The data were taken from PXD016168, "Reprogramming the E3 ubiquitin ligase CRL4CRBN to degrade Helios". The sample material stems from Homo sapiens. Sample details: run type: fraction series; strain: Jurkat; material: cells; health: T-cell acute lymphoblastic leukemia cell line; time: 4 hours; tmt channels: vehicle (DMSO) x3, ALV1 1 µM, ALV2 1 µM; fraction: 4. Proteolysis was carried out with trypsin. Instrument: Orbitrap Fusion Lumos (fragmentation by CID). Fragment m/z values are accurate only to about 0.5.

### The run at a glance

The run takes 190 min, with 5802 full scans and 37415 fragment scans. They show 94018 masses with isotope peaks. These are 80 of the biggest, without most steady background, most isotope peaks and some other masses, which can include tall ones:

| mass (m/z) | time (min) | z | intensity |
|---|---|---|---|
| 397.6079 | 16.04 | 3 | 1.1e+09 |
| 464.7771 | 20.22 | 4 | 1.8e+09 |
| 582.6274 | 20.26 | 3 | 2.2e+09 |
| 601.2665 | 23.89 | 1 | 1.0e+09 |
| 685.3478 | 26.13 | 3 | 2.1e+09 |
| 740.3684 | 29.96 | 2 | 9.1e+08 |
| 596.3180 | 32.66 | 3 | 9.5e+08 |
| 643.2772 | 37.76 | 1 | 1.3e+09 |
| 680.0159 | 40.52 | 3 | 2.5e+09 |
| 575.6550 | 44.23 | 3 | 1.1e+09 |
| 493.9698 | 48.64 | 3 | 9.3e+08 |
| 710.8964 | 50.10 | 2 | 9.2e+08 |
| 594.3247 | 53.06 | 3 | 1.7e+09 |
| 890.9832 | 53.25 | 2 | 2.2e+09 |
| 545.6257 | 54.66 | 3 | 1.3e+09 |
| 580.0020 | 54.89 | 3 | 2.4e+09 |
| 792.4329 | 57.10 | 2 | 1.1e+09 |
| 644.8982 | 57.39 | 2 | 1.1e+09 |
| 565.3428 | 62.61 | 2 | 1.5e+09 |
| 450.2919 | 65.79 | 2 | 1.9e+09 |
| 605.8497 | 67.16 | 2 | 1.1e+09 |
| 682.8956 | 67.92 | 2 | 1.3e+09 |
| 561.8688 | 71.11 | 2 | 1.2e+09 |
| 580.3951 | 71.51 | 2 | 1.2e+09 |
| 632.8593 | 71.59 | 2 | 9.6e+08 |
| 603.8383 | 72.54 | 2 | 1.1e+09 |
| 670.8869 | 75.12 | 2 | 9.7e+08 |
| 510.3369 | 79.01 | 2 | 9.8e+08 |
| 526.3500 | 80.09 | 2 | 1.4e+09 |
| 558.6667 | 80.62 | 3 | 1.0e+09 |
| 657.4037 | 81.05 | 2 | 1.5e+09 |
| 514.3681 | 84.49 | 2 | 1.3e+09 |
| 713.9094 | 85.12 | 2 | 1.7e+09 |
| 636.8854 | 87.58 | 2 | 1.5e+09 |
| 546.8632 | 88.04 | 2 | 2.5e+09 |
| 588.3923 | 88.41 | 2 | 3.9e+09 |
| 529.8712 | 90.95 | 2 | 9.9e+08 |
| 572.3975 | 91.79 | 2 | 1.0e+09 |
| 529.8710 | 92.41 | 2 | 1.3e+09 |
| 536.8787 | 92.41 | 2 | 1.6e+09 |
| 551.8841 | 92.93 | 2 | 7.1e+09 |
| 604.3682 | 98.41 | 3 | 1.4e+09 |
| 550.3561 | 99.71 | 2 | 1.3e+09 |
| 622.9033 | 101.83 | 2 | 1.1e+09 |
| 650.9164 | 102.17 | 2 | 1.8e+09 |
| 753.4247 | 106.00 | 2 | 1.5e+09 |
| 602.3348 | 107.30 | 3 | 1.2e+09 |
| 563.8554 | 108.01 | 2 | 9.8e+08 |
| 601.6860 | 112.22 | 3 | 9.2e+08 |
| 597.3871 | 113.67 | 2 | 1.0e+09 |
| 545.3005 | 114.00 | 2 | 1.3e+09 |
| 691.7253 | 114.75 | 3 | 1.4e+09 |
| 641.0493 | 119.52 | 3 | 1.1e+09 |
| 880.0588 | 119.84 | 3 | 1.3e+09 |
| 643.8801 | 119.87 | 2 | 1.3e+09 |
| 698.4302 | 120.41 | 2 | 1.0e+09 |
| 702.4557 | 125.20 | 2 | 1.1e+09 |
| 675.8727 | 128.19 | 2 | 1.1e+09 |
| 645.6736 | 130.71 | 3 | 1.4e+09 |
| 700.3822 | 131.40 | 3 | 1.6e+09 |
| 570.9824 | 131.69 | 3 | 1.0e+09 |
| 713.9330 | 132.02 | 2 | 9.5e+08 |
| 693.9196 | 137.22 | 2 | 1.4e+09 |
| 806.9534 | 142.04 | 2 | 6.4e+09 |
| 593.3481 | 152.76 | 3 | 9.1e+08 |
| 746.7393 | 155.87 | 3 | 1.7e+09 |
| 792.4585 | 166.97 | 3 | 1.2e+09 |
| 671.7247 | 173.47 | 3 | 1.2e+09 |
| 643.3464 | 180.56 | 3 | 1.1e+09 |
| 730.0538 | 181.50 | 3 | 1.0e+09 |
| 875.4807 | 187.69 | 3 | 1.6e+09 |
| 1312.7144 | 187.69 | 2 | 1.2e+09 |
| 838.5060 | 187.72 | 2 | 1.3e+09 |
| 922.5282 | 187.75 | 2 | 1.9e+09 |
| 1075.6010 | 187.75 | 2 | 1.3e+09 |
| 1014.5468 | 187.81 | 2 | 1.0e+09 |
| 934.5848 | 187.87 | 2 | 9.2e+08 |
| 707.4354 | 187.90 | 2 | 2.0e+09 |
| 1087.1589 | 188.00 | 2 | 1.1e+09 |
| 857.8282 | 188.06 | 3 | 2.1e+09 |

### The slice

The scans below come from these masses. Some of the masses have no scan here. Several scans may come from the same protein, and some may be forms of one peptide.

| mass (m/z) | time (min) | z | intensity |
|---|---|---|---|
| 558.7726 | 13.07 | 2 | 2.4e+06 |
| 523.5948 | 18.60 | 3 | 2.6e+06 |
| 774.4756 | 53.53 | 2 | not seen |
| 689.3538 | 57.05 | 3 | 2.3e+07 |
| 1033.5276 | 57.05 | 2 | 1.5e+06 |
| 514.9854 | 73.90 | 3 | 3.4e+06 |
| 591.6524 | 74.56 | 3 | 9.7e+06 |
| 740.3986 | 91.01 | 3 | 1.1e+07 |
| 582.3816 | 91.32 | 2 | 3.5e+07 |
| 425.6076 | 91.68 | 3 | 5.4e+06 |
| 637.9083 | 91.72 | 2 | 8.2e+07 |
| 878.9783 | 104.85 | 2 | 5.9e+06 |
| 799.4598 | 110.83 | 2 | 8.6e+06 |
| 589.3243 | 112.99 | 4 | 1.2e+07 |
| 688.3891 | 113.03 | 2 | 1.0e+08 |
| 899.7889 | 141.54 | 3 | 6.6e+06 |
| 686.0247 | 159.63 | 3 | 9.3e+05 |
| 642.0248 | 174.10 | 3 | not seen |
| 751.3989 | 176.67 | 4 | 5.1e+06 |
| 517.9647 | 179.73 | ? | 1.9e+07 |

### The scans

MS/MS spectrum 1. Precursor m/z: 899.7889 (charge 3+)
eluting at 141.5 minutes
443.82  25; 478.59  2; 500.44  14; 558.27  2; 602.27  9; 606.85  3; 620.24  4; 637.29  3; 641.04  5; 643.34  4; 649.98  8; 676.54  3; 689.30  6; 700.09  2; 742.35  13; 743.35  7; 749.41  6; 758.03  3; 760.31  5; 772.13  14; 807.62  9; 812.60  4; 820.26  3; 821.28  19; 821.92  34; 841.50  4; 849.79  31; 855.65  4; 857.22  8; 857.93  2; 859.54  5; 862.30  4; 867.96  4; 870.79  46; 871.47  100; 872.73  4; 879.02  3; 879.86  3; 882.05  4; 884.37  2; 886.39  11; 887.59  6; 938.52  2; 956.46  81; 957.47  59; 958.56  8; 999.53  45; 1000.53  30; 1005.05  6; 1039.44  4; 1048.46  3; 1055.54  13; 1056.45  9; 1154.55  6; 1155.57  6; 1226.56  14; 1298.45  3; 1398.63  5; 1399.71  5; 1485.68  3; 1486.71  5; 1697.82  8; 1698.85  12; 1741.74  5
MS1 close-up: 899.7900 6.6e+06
Matches: unassigned

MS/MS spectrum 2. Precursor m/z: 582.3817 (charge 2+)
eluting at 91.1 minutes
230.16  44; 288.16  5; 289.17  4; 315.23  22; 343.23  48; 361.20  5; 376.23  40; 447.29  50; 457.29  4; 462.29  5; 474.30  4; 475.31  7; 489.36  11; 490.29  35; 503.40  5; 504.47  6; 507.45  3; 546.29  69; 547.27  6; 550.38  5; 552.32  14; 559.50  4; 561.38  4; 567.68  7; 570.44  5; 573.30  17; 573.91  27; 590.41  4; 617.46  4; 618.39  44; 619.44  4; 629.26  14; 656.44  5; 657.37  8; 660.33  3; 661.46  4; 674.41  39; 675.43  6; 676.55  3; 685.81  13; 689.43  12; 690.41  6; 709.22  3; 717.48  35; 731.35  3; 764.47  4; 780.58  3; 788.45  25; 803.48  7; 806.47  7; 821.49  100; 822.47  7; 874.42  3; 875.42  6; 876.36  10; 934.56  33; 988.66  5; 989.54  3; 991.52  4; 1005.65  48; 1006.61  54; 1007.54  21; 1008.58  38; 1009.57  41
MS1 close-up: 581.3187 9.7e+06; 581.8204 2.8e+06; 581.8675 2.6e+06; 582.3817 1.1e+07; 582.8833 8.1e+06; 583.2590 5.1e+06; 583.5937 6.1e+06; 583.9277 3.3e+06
Matches:
#1 (tmt)-LFGAGIK(tmt), probability 0.55
#2 (tmt)-FLGAGIK(tmt), probability 0.20
Annotated peaks, taking the likeliest candidate: a1 (315.23) | b1 (343.23) | y1 (376.23) | a2 (462.29) | y2 (489.36) | b2 (490.29) | y3 (546.29) | b3 (547.27) | precursor-18^2 (573.30) | a4 (590.41) | y4 (617.46) | b4 (618.39) | b4 isotope (619.44) | y5-18 (656.44) | y5 (674.41) | b6 (788.45) | y6-18 (803.48) | y6 (821.49) | y6 isotope (822.47)

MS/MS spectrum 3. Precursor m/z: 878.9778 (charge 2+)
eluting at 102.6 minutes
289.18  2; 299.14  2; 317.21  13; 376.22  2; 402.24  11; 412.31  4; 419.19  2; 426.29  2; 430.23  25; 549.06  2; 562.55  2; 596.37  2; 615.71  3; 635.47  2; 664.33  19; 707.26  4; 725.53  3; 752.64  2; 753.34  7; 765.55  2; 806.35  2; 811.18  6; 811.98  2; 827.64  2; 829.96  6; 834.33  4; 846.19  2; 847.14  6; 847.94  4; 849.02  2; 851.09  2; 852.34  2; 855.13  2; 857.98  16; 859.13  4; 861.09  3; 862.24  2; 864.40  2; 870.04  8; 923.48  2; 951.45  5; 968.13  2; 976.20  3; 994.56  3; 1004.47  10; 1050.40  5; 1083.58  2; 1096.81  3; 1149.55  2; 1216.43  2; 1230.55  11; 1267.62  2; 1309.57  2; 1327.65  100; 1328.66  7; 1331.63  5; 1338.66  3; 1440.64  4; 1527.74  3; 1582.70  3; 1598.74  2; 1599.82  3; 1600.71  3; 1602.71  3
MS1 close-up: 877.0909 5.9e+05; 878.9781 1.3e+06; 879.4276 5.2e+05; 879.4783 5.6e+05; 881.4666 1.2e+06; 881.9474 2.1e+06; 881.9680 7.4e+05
Matches:
#1 (tmt)-SIPPEGLAQSELMR, probability 0.99
From: Phenylalanine--tRNA ligase alpha subunit (FARSA, Q9Y285)
Annotated peaks: a1 (289.18) | b1 (317.21) | a2 (402.24) | b2-18 (412.31) | y3 (419.19) | b2 (430.23) | a4 (596.37) | y11^2 (615.71) | y12^2 (664.33) | b5 (753.34) | y7 (834.33) | precursor-18^2 (870.04) | b7 (923.48) | b8 (994.56) | y9 (1004.47) | y11 (1230.55) | y12-18 (1309.57) | y12 (1327.65) | y12 isotope (1328.66) | b11 (1338.66) | y13 (1440.64) | b13 (1582.70)

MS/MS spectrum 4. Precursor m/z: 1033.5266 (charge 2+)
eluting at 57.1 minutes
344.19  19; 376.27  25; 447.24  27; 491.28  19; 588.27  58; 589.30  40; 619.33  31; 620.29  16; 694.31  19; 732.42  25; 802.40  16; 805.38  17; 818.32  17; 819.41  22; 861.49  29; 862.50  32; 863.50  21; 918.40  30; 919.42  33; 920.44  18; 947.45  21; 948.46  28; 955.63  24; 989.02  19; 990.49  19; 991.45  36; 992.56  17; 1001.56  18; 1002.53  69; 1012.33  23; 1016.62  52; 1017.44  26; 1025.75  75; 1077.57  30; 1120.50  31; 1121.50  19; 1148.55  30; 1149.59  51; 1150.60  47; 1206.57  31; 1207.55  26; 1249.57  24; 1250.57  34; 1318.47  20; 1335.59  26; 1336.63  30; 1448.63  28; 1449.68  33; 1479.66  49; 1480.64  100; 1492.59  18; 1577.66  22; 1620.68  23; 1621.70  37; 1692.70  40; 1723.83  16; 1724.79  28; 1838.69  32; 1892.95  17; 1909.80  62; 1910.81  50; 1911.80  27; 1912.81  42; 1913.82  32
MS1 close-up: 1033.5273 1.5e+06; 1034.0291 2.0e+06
Matches:
#1 (tmt)-NFQLEEEEQNEAK(tmt), probability 0.90
From: NEDD8 ultimate buster 1 (NUB1, Q9Y5A7)
Annotated peaks: b1 (344.19) | y1 (376.27) | y2 (447.24) | b2 (491.28) | b3 (619.33) | b3 isotope (620.29) | b4 (732.42) | y5 (818.32) | b5 (861.49) | y6 (947.45) | b6 (990.49)

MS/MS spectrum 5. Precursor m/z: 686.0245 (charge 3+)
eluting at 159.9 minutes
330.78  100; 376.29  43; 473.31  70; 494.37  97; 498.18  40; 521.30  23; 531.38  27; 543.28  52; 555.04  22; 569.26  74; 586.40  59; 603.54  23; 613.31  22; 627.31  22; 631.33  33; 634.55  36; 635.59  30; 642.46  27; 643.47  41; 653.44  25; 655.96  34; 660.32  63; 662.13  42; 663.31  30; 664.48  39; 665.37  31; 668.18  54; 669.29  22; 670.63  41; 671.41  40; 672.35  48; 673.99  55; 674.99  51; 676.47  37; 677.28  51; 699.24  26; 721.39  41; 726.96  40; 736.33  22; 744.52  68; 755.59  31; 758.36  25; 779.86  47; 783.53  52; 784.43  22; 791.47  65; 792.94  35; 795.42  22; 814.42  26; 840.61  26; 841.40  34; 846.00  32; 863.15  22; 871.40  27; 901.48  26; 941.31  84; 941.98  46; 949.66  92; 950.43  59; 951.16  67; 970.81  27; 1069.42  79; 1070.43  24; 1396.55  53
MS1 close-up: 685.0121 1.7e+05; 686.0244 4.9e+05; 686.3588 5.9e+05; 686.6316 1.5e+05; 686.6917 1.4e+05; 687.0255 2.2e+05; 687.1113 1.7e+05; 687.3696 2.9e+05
Matches:
#1 (tmt)-TSELMYDVLDESLRR, probability 0.99
From: AP-4 complex subunit epsilon-1 (AP4E1, Q9UPM8)
Annotated peaks: y5^2 or b4^2 (330.78) | y8^2 (494.37) | y4 (531.38) | y5 or b4 (660.32) | y11^2 or b10^2 (699.24) | y12^2 (755.59) | y6-17 (758.36) | y14^2 or b13^2 (863.15) | y7-17 (871.40) | b14^2 (941.31) | b7 (1069.42) | b7 isotope (1070.43) | y11 or b10 (1396.55)

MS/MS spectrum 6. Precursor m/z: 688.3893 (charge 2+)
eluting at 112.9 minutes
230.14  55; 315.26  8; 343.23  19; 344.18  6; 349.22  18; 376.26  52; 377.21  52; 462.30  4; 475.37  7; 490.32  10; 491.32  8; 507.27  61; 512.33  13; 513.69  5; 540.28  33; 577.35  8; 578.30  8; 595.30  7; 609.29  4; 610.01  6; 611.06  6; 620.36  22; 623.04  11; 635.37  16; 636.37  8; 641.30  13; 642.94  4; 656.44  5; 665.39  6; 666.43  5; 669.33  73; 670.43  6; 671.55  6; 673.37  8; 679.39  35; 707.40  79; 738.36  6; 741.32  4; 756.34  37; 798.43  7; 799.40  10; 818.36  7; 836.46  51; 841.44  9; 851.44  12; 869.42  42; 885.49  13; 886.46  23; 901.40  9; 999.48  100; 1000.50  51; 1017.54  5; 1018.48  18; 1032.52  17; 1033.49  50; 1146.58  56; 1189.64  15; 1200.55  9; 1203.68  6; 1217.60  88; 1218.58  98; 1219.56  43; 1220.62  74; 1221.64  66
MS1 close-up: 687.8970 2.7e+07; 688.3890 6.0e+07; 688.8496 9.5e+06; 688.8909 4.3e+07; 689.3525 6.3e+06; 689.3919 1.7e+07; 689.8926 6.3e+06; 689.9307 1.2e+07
Matches:
#1 (tmt)-FYESIMK(tmt), probability 0.99
From: Dedicator of cytokinesis protein 2 (DOCK2, Q92608)
Annotated peaks: a1 (349.22) | y1 (376.26) | y2-17 (490.32) | y2 (507.27) | a2 (512.33) | b2 (540.28) | y3 (620.36) | a3 (641.30) | b3 (669.33) | b3 isotope (670.43) | precursor-18^2 (679.39) | y4 (707.40) | b4-18 (738.36) | b4 (756.34) | y5-18 (818.36) | y5 (836.46) | a5 (841.44) | b5-18 (851.44) | b5 (869.42) | y6 (999.48)

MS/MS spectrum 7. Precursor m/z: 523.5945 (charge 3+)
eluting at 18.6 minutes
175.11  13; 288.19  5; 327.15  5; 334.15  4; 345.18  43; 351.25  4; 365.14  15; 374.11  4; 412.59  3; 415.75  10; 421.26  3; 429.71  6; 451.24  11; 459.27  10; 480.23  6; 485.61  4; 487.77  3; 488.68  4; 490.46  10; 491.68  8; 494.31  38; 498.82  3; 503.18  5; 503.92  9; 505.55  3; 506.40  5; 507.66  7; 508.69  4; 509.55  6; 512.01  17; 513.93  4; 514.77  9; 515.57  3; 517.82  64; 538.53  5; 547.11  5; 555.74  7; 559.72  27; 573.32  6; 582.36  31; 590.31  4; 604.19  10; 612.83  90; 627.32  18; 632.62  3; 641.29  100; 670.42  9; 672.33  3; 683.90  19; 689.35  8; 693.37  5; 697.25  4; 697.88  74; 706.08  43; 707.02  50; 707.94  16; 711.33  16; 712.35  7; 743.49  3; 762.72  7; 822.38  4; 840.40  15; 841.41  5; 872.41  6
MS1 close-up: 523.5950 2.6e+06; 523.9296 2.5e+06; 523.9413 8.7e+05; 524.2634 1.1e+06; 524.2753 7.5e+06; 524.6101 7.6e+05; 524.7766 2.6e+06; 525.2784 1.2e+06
Matches:
#1 (tmt)-DNNREEMYIR, probability 0.99
From: Dedicator of cytokinesis protein 2 (DOCK2, Q92608)
Annotated peaks: y1 (175.11) | y2 (288.19) | b1 (345.18) | b4^2 or y8-18^3 (365.14) | b5^2 (429.71) | y3 (451.24) | b2 (459.27) | b6^2 (494.31) | y7^2 (498.82) | precursor-18^3 (517.82) | y8^2 (555.74) | b7^2 (559.72) | b3 (573.32) | y4 (582.36) | y9^2 (612.83) | b8^2 (641.29) | y5-18 (693.37) | b9^2 (697.88) | y5 (711.33) | y6-18 (822.38) | y6 (840.40)

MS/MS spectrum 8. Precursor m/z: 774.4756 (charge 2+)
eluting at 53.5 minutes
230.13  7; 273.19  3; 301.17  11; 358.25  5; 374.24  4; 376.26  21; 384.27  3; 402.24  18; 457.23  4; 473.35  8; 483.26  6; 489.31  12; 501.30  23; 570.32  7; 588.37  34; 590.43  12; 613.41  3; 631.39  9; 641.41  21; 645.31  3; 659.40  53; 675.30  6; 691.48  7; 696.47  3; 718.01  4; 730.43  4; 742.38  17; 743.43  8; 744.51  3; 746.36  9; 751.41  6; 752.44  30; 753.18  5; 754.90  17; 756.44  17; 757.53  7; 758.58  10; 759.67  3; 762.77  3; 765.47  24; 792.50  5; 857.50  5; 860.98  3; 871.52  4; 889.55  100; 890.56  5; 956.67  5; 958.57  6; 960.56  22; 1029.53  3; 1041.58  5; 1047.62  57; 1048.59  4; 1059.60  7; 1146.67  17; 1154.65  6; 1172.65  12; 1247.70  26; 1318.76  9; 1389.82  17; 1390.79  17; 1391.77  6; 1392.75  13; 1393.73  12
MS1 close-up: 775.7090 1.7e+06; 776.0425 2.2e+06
Matches:
#1 (tmt)-ATVSAPTTTLK(tmt), probability 0.99
From: AP-4 complex subunit epsilon-1 (AP4E1, Q9UPM8)
Annotated peaks: a1 (273.19) | b1 (301.17) | y1-18 (358.25) | a2 (374.24) | y1 (376.26) | b2-18 (384.27) | b2 (402.24) | a3 (473.35) | b3-18 (483.26) | y2 (489.31) | b3 (501.30) | b4-18 (570.32) | b4 (588.37) | y3 (590.43) | a5 (631.39) | b5-18 (641.41) | b5 (659.40) | y4 (691.48) | b6 (756.44) | b6 isotope (757.53) | precursor-18^2 (765.47) | y5 (792.50) | b7 (857.50) | y6-18 (871.52) | y6 (889.55) | y6 isotope (890.56) | b8 (958.57) | y7 (960.56) | y8-18 (1029.53) | b9-18 (1041.58) | y8 (1047.62) | y8 isotope (1048.59) | b9 (1059.60) | y9 (1146.67) | b10-18 (1154.65) | b10 (1172.65) | y10 (1247.70)

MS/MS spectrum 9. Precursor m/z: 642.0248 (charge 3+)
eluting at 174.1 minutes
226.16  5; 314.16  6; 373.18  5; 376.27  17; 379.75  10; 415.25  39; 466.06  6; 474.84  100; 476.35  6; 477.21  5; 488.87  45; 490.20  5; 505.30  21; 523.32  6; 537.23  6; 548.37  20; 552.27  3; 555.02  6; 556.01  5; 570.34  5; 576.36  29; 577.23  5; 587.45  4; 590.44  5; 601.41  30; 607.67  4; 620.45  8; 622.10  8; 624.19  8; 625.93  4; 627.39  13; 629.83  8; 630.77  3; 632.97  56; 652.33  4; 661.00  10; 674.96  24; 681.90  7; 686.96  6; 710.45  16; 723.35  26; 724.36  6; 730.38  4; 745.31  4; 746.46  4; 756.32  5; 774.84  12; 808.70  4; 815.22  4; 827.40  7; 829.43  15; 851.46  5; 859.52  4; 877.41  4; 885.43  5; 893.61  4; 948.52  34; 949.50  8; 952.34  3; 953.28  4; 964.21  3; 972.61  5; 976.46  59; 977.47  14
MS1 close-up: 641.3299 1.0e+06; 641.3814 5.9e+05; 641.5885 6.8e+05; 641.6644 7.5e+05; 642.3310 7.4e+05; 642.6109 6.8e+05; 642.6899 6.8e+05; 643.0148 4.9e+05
Matches:
#1 (tmt)-FLHMAFPQFAEK(tmt), probability 0.99
From: Ubiquitin carboxyl-terminal hydrolase 14 (USP14, P54578)
Annotated peaks: b3^2 (314.16) | y1 (376.27) | b4^2 (379.75) | b5^2 (415.25) | y6^2 (474.84) | b6^2 (488.87) | y2 (505.30) | b7^2 (537.23) | y7^2 (548.37) | y3 (576.36) | y3 isotope (577.23) | b8^2 (601.41) | b3 (627.39) | b9^2 (674.96) | b10^2 (710.45) | y4 (723.35) | y4 isotope (724.36) | b11^2 or y11^2 (774.84) | b5 (829.43) | y5 (851.46) | y6 (948.52) | y6 isotope (949.50) | b6 (976.46) | b6 isotope (977.47)

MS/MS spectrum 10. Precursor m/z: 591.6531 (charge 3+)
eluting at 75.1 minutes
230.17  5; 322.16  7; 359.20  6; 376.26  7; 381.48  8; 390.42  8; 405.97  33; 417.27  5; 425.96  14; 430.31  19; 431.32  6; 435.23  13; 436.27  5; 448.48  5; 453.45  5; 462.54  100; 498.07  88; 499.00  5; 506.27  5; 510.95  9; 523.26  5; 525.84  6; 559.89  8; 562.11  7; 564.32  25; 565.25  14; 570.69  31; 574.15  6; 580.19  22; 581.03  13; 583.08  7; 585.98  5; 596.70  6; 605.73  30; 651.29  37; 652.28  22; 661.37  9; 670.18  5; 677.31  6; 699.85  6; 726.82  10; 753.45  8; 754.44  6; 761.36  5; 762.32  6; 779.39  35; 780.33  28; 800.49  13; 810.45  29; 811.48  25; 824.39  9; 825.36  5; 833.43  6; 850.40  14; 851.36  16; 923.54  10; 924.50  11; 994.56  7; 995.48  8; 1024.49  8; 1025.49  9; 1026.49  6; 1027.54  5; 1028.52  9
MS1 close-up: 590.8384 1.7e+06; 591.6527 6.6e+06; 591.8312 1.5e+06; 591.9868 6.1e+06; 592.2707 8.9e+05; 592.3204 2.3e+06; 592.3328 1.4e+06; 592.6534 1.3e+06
Compared with scan 3, this peptide measures about 16.00 Da heavier. Shared peaks include scan 3's b2, b5, b7 and b8. Shifted by that mass: scan 3's y3 to 435.23, y7 to 850.40.
Matches:
#1 (tmt)-SIPPEGLAQSELM(ox)R, probability 0.99
From: Phenylalanine--tRNA ligase alpha subunit (FARSA, Q9Y285)
Annotated peaks: y2 (322.16) | y6^2 (390.42) | b6^2 (405.97) | y7^2 (425.96) | b2 (430.31) | b2 isotope (431.32) | y3 (435.23) | y3 isotope (436.27) | b7^2 (462.54) | b8^2 (498.07) | y9^2 (510.95) | y4 (564.32) | b10^2 (605.73) | y5 (651.29) | b12^2 (726.82) | b5 (753.45) | y6-18 (761.36) | y6-17 (762.32) | y6 (779.39) | b6 (810.45) | y7-17 (833.43) | y7 (850.40) | b7 (923.54) | b8 (994.56)

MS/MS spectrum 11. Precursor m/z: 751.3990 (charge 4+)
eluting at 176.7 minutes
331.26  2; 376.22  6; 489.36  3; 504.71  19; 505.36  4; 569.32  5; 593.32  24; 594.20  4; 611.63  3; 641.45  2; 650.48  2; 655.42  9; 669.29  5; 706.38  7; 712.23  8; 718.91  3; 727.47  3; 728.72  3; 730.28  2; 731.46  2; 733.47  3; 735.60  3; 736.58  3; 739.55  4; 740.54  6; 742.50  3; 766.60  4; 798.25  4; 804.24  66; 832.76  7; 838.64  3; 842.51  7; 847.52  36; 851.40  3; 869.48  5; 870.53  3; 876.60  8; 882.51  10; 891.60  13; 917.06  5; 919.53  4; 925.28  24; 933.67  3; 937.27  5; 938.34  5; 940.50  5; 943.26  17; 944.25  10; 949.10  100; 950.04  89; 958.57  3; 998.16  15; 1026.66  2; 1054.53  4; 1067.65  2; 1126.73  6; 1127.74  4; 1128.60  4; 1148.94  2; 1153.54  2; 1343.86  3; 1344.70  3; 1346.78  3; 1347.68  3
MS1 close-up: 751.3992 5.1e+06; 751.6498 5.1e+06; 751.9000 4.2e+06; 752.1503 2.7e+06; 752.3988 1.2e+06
Matches: unassigned

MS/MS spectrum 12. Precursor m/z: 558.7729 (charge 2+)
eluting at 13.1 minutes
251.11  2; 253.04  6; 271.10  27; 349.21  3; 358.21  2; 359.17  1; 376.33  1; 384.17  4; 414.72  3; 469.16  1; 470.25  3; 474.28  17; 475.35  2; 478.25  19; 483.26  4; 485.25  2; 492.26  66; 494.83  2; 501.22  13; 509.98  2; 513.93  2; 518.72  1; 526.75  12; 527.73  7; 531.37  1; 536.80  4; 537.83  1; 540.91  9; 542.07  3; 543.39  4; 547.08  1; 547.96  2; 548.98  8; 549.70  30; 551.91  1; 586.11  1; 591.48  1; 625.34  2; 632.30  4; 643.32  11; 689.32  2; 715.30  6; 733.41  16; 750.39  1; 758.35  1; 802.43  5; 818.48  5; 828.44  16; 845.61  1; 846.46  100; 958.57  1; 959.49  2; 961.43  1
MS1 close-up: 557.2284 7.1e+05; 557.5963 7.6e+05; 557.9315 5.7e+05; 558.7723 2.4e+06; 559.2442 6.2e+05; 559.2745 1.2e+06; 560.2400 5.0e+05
Matches:
#1 (tmt)-EDGTTLHD, probability 0.99
From: Dedicator of cytokinesis protein 2 (DOCK2, Q92608)
Annotated peaks: y2-18 (253.04) | y2 (271.10) | y3 (384.17) | b2 (474.28) | b2 isotope (475.35) | b7^2 (492.26) | precursor-18^2 (549.70) | b4 (632.30) | y6 (643.32) | b5-18 (715.30) | b5 (733.41) | a6 (818.48) | b6-18 (828.44) | b6 (846.46)

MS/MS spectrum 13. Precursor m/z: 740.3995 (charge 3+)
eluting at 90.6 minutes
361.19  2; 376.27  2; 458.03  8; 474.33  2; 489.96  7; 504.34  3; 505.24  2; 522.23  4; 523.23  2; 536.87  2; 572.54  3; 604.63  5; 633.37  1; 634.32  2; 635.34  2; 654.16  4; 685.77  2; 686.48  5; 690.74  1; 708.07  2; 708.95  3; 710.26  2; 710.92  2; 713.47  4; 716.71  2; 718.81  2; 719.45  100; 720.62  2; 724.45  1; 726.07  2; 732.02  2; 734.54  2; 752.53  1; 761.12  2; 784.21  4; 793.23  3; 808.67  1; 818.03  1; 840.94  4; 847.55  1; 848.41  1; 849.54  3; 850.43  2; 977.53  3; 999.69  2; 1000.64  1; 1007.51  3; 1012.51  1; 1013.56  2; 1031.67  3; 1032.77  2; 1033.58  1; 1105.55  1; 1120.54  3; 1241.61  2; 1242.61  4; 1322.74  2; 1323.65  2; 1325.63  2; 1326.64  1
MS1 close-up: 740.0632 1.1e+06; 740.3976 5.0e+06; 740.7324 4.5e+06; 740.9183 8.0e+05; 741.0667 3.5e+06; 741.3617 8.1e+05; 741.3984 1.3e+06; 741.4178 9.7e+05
Matches:
#1 (tmt)-K(tmt)M(ox)EDASAYLTLPSYR, probability 0.90
From: Dedicator of cytokinesis protein 2 (DOCK2, Q92608)
Annotated peaks: b4^2 (489.96) | y4-18 (504.34) | y4 (522.23) | b7^2 (604.63) | y6-17 (719.45) | y6-17 isotope (720.62) | b10^2 (793.23) | b5-18 (1031.67) | b5-18 isotope (1032.77) | y11 (1241.61)

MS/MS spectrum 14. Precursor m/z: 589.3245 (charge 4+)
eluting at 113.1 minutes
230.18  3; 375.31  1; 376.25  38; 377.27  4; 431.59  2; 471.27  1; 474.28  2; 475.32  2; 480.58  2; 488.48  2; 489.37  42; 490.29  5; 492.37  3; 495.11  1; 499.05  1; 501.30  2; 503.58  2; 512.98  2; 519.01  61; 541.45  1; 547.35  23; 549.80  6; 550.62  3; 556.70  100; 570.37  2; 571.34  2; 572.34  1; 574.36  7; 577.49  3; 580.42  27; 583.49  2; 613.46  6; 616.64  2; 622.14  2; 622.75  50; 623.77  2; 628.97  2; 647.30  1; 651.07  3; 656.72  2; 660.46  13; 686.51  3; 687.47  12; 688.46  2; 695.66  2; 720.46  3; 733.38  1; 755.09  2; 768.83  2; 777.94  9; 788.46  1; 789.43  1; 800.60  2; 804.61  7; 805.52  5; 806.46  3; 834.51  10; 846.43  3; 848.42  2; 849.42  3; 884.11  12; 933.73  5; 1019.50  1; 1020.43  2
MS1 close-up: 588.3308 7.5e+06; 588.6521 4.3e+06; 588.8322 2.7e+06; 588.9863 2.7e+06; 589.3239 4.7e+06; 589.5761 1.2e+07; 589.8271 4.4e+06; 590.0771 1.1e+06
Against scan 12, this peptide measures about 1237.74 Da heavier. The peaks in common include scan 12's b2, b6 and b7^2.
Matches:
#1 (tmt)-EDGTTLHDGFHDLVVLK(tmt), probability 0.99
From: Dedicator of cytokinesis protein 2 (DOCK2, Q92608)
Annotated peaks: y1 (376.25) | y1 isotope (377.27) | b2 (474.28) | y2 (489.37) | y2 isotope (490.29) | b7^2 (492.37) | b12^3 (519.01) | b8^2 (549.80) | b13^3 (556.70) | y3-18 (570.37) | b15^3 (622.75) | y9^2 (628.97) | y10^2 (686.51) | y4 (687.47) | y4 isotope (688.46) | b11^2 (720.46) | y11^2 (755.09) | b12^2 (777.94) | b13^2 (834.51) | b6 (846.43) | b14^2 (884.11) | b15^2 (933.73)

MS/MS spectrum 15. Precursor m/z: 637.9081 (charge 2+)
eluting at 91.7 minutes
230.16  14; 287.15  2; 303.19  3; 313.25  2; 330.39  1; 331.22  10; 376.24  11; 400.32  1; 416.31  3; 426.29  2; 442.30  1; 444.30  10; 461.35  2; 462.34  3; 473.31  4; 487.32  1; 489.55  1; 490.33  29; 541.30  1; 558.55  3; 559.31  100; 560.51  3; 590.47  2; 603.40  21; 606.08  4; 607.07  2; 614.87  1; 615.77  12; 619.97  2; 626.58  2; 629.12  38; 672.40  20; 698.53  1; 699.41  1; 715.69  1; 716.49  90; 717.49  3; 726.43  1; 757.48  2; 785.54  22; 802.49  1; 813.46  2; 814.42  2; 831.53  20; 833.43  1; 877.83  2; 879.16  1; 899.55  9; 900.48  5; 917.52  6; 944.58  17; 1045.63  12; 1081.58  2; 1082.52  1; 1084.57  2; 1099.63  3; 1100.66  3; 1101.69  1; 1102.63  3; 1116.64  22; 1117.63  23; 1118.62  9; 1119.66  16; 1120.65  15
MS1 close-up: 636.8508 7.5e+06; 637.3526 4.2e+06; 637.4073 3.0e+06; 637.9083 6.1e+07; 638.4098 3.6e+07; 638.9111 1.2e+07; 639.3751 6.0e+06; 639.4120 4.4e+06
Matches:
#1 (tmt)-TLDLINK(tmt), probability 0.99
From: Protein CIP2A (CIP2A, Q8TCG1)
Annotated peaks: a1 (303.19) | b1 (331.22) | y1 (376.24) | b2 (444.30) | y2-17 (473.31) | y2 (490.33) | b3 (559.31) | b3 isotope (560.51) | y3 (603.40) | precursor-18^2 (629.12) | b4 (672.40) | y4 (716.49) | y4 isotope (717.49) | a5 (757.48) | b5 (785.54) | y5 (831.53) | b6 (899.55) | b6 isotope (900.48) | y6 (944.58)

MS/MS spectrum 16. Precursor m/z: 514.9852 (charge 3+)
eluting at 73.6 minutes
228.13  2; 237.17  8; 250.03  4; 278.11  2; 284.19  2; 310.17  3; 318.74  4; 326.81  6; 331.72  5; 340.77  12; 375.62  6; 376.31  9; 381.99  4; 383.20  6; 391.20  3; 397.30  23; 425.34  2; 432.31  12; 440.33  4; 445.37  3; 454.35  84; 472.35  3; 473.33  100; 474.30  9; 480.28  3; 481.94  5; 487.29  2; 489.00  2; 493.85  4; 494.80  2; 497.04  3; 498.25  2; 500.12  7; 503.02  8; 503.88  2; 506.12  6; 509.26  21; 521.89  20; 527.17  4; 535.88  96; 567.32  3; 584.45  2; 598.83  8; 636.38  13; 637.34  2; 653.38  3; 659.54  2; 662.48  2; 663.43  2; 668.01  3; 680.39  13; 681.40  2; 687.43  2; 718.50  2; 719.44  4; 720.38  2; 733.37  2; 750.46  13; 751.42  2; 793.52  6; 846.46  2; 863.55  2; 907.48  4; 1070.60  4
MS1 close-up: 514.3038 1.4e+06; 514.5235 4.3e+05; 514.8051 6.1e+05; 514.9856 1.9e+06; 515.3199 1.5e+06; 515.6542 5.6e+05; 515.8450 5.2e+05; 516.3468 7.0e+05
Matches:
#1 (tmt)-LHSIINYPK(tmt), probability 0.99
From: Arylsulfatase K (ARSK, Q6UWY0)
Annotated peaks: y2^2 (237.17) | b3^2 (284.19) | y3^2 (318.74) | b4^2 (340.77) | y1 (376.31) | b5^2 (397.30) | y5^2 (432.31) | b6^2 (454.35) | y2 (473.33) | y2 isotope (474.30) | b2 (480.28) | y6^2 (489.00) | precursor-18^3 (509.26) | b7^2 (535.88) | b3 (567.32) | b8^2 (584.45) | y3 (636.38) | y3 isotope (637.34) | b4 (680.39) | b4 isotope (681.40) | y4 (750.46) | y4 isotope (751.42) | b5 (793.52) | y5-17 (846.46) | y5 (863.55) | b6 (907.48) | b7 (1070.60)

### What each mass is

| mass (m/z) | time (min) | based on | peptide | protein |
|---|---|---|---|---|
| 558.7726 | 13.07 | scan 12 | (tmt)-EDGTTLHD | DOCK2 |
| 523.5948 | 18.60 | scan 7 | (tmt)-DNNREEMYIR | DOCK2 |
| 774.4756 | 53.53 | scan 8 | (tmt)-ATVSAPTTTLK(tmt) | AP4E1 |
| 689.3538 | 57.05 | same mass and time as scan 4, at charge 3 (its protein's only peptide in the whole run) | (tmt)-NFQLEEEEQNEAK(tmt) | NUB1 (rests on one peptide) |
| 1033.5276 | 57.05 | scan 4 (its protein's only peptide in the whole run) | (tmt)-NFQLEEEEQNEAK(tmt) | NUB1 (rests on one peptide) |
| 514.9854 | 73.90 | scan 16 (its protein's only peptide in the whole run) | (tmt)-LHSIINYPK(tmt) | ARSK (rests on one peptide) |
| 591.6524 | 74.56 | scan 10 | (tmt)-SIPPEGLAQSELM(ox)R | FARSA |
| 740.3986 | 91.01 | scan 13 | (tmt)-K(tmt)M(ox)EDASAYLTLPSYR | DOCK2 |
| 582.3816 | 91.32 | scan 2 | (tmt)-LFGAGIK(tmt) (uncertain) | - |
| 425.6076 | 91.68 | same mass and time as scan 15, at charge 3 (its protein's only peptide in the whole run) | (tmt)-TLDLINK(tmt) | CIP2A (rests on one peptide) |
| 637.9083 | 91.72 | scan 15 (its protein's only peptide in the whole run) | (tmt)-TLDLINK(tmt) | CIP2A (rests on one peptide) |
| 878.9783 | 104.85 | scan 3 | (tmt)-SIPPEGLAQSELMR | FARSA |
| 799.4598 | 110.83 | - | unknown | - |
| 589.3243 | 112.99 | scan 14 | (tmt)-EDGTTLHDGFHDLVVLK(tmt) | DOCK2 |
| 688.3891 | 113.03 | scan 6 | (tmt)-FYESIMK(tmt) | DOCK2 |
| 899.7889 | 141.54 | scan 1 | unknown | - |
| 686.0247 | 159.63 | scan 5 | (tmt)-TSELMYDVLDESLRR | AP4E1 |
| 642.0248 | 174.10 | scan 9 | (tmt)-FLHMAFPQFAEK(tmt) | USP14 |
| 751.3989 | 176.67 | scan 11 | unknown | - |
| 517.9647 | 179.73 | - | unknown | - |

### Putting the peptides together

- Scans 5 and 8: 2 peptides of AP-4 complex subunit epsilon-1 (AP4E1, Q9UPM8). These scans cover residues 65-75 and 291-305 of its 1137 residues.
- Scans 6, 7, 12, 13 and 14: 5 peptides of Dedicator of cytokinesis protein 2 (DOCK2, Q92608). These scans cover residues 537-553, 558-572, 1213-1222 and 1328-1334 of its 1830 residues.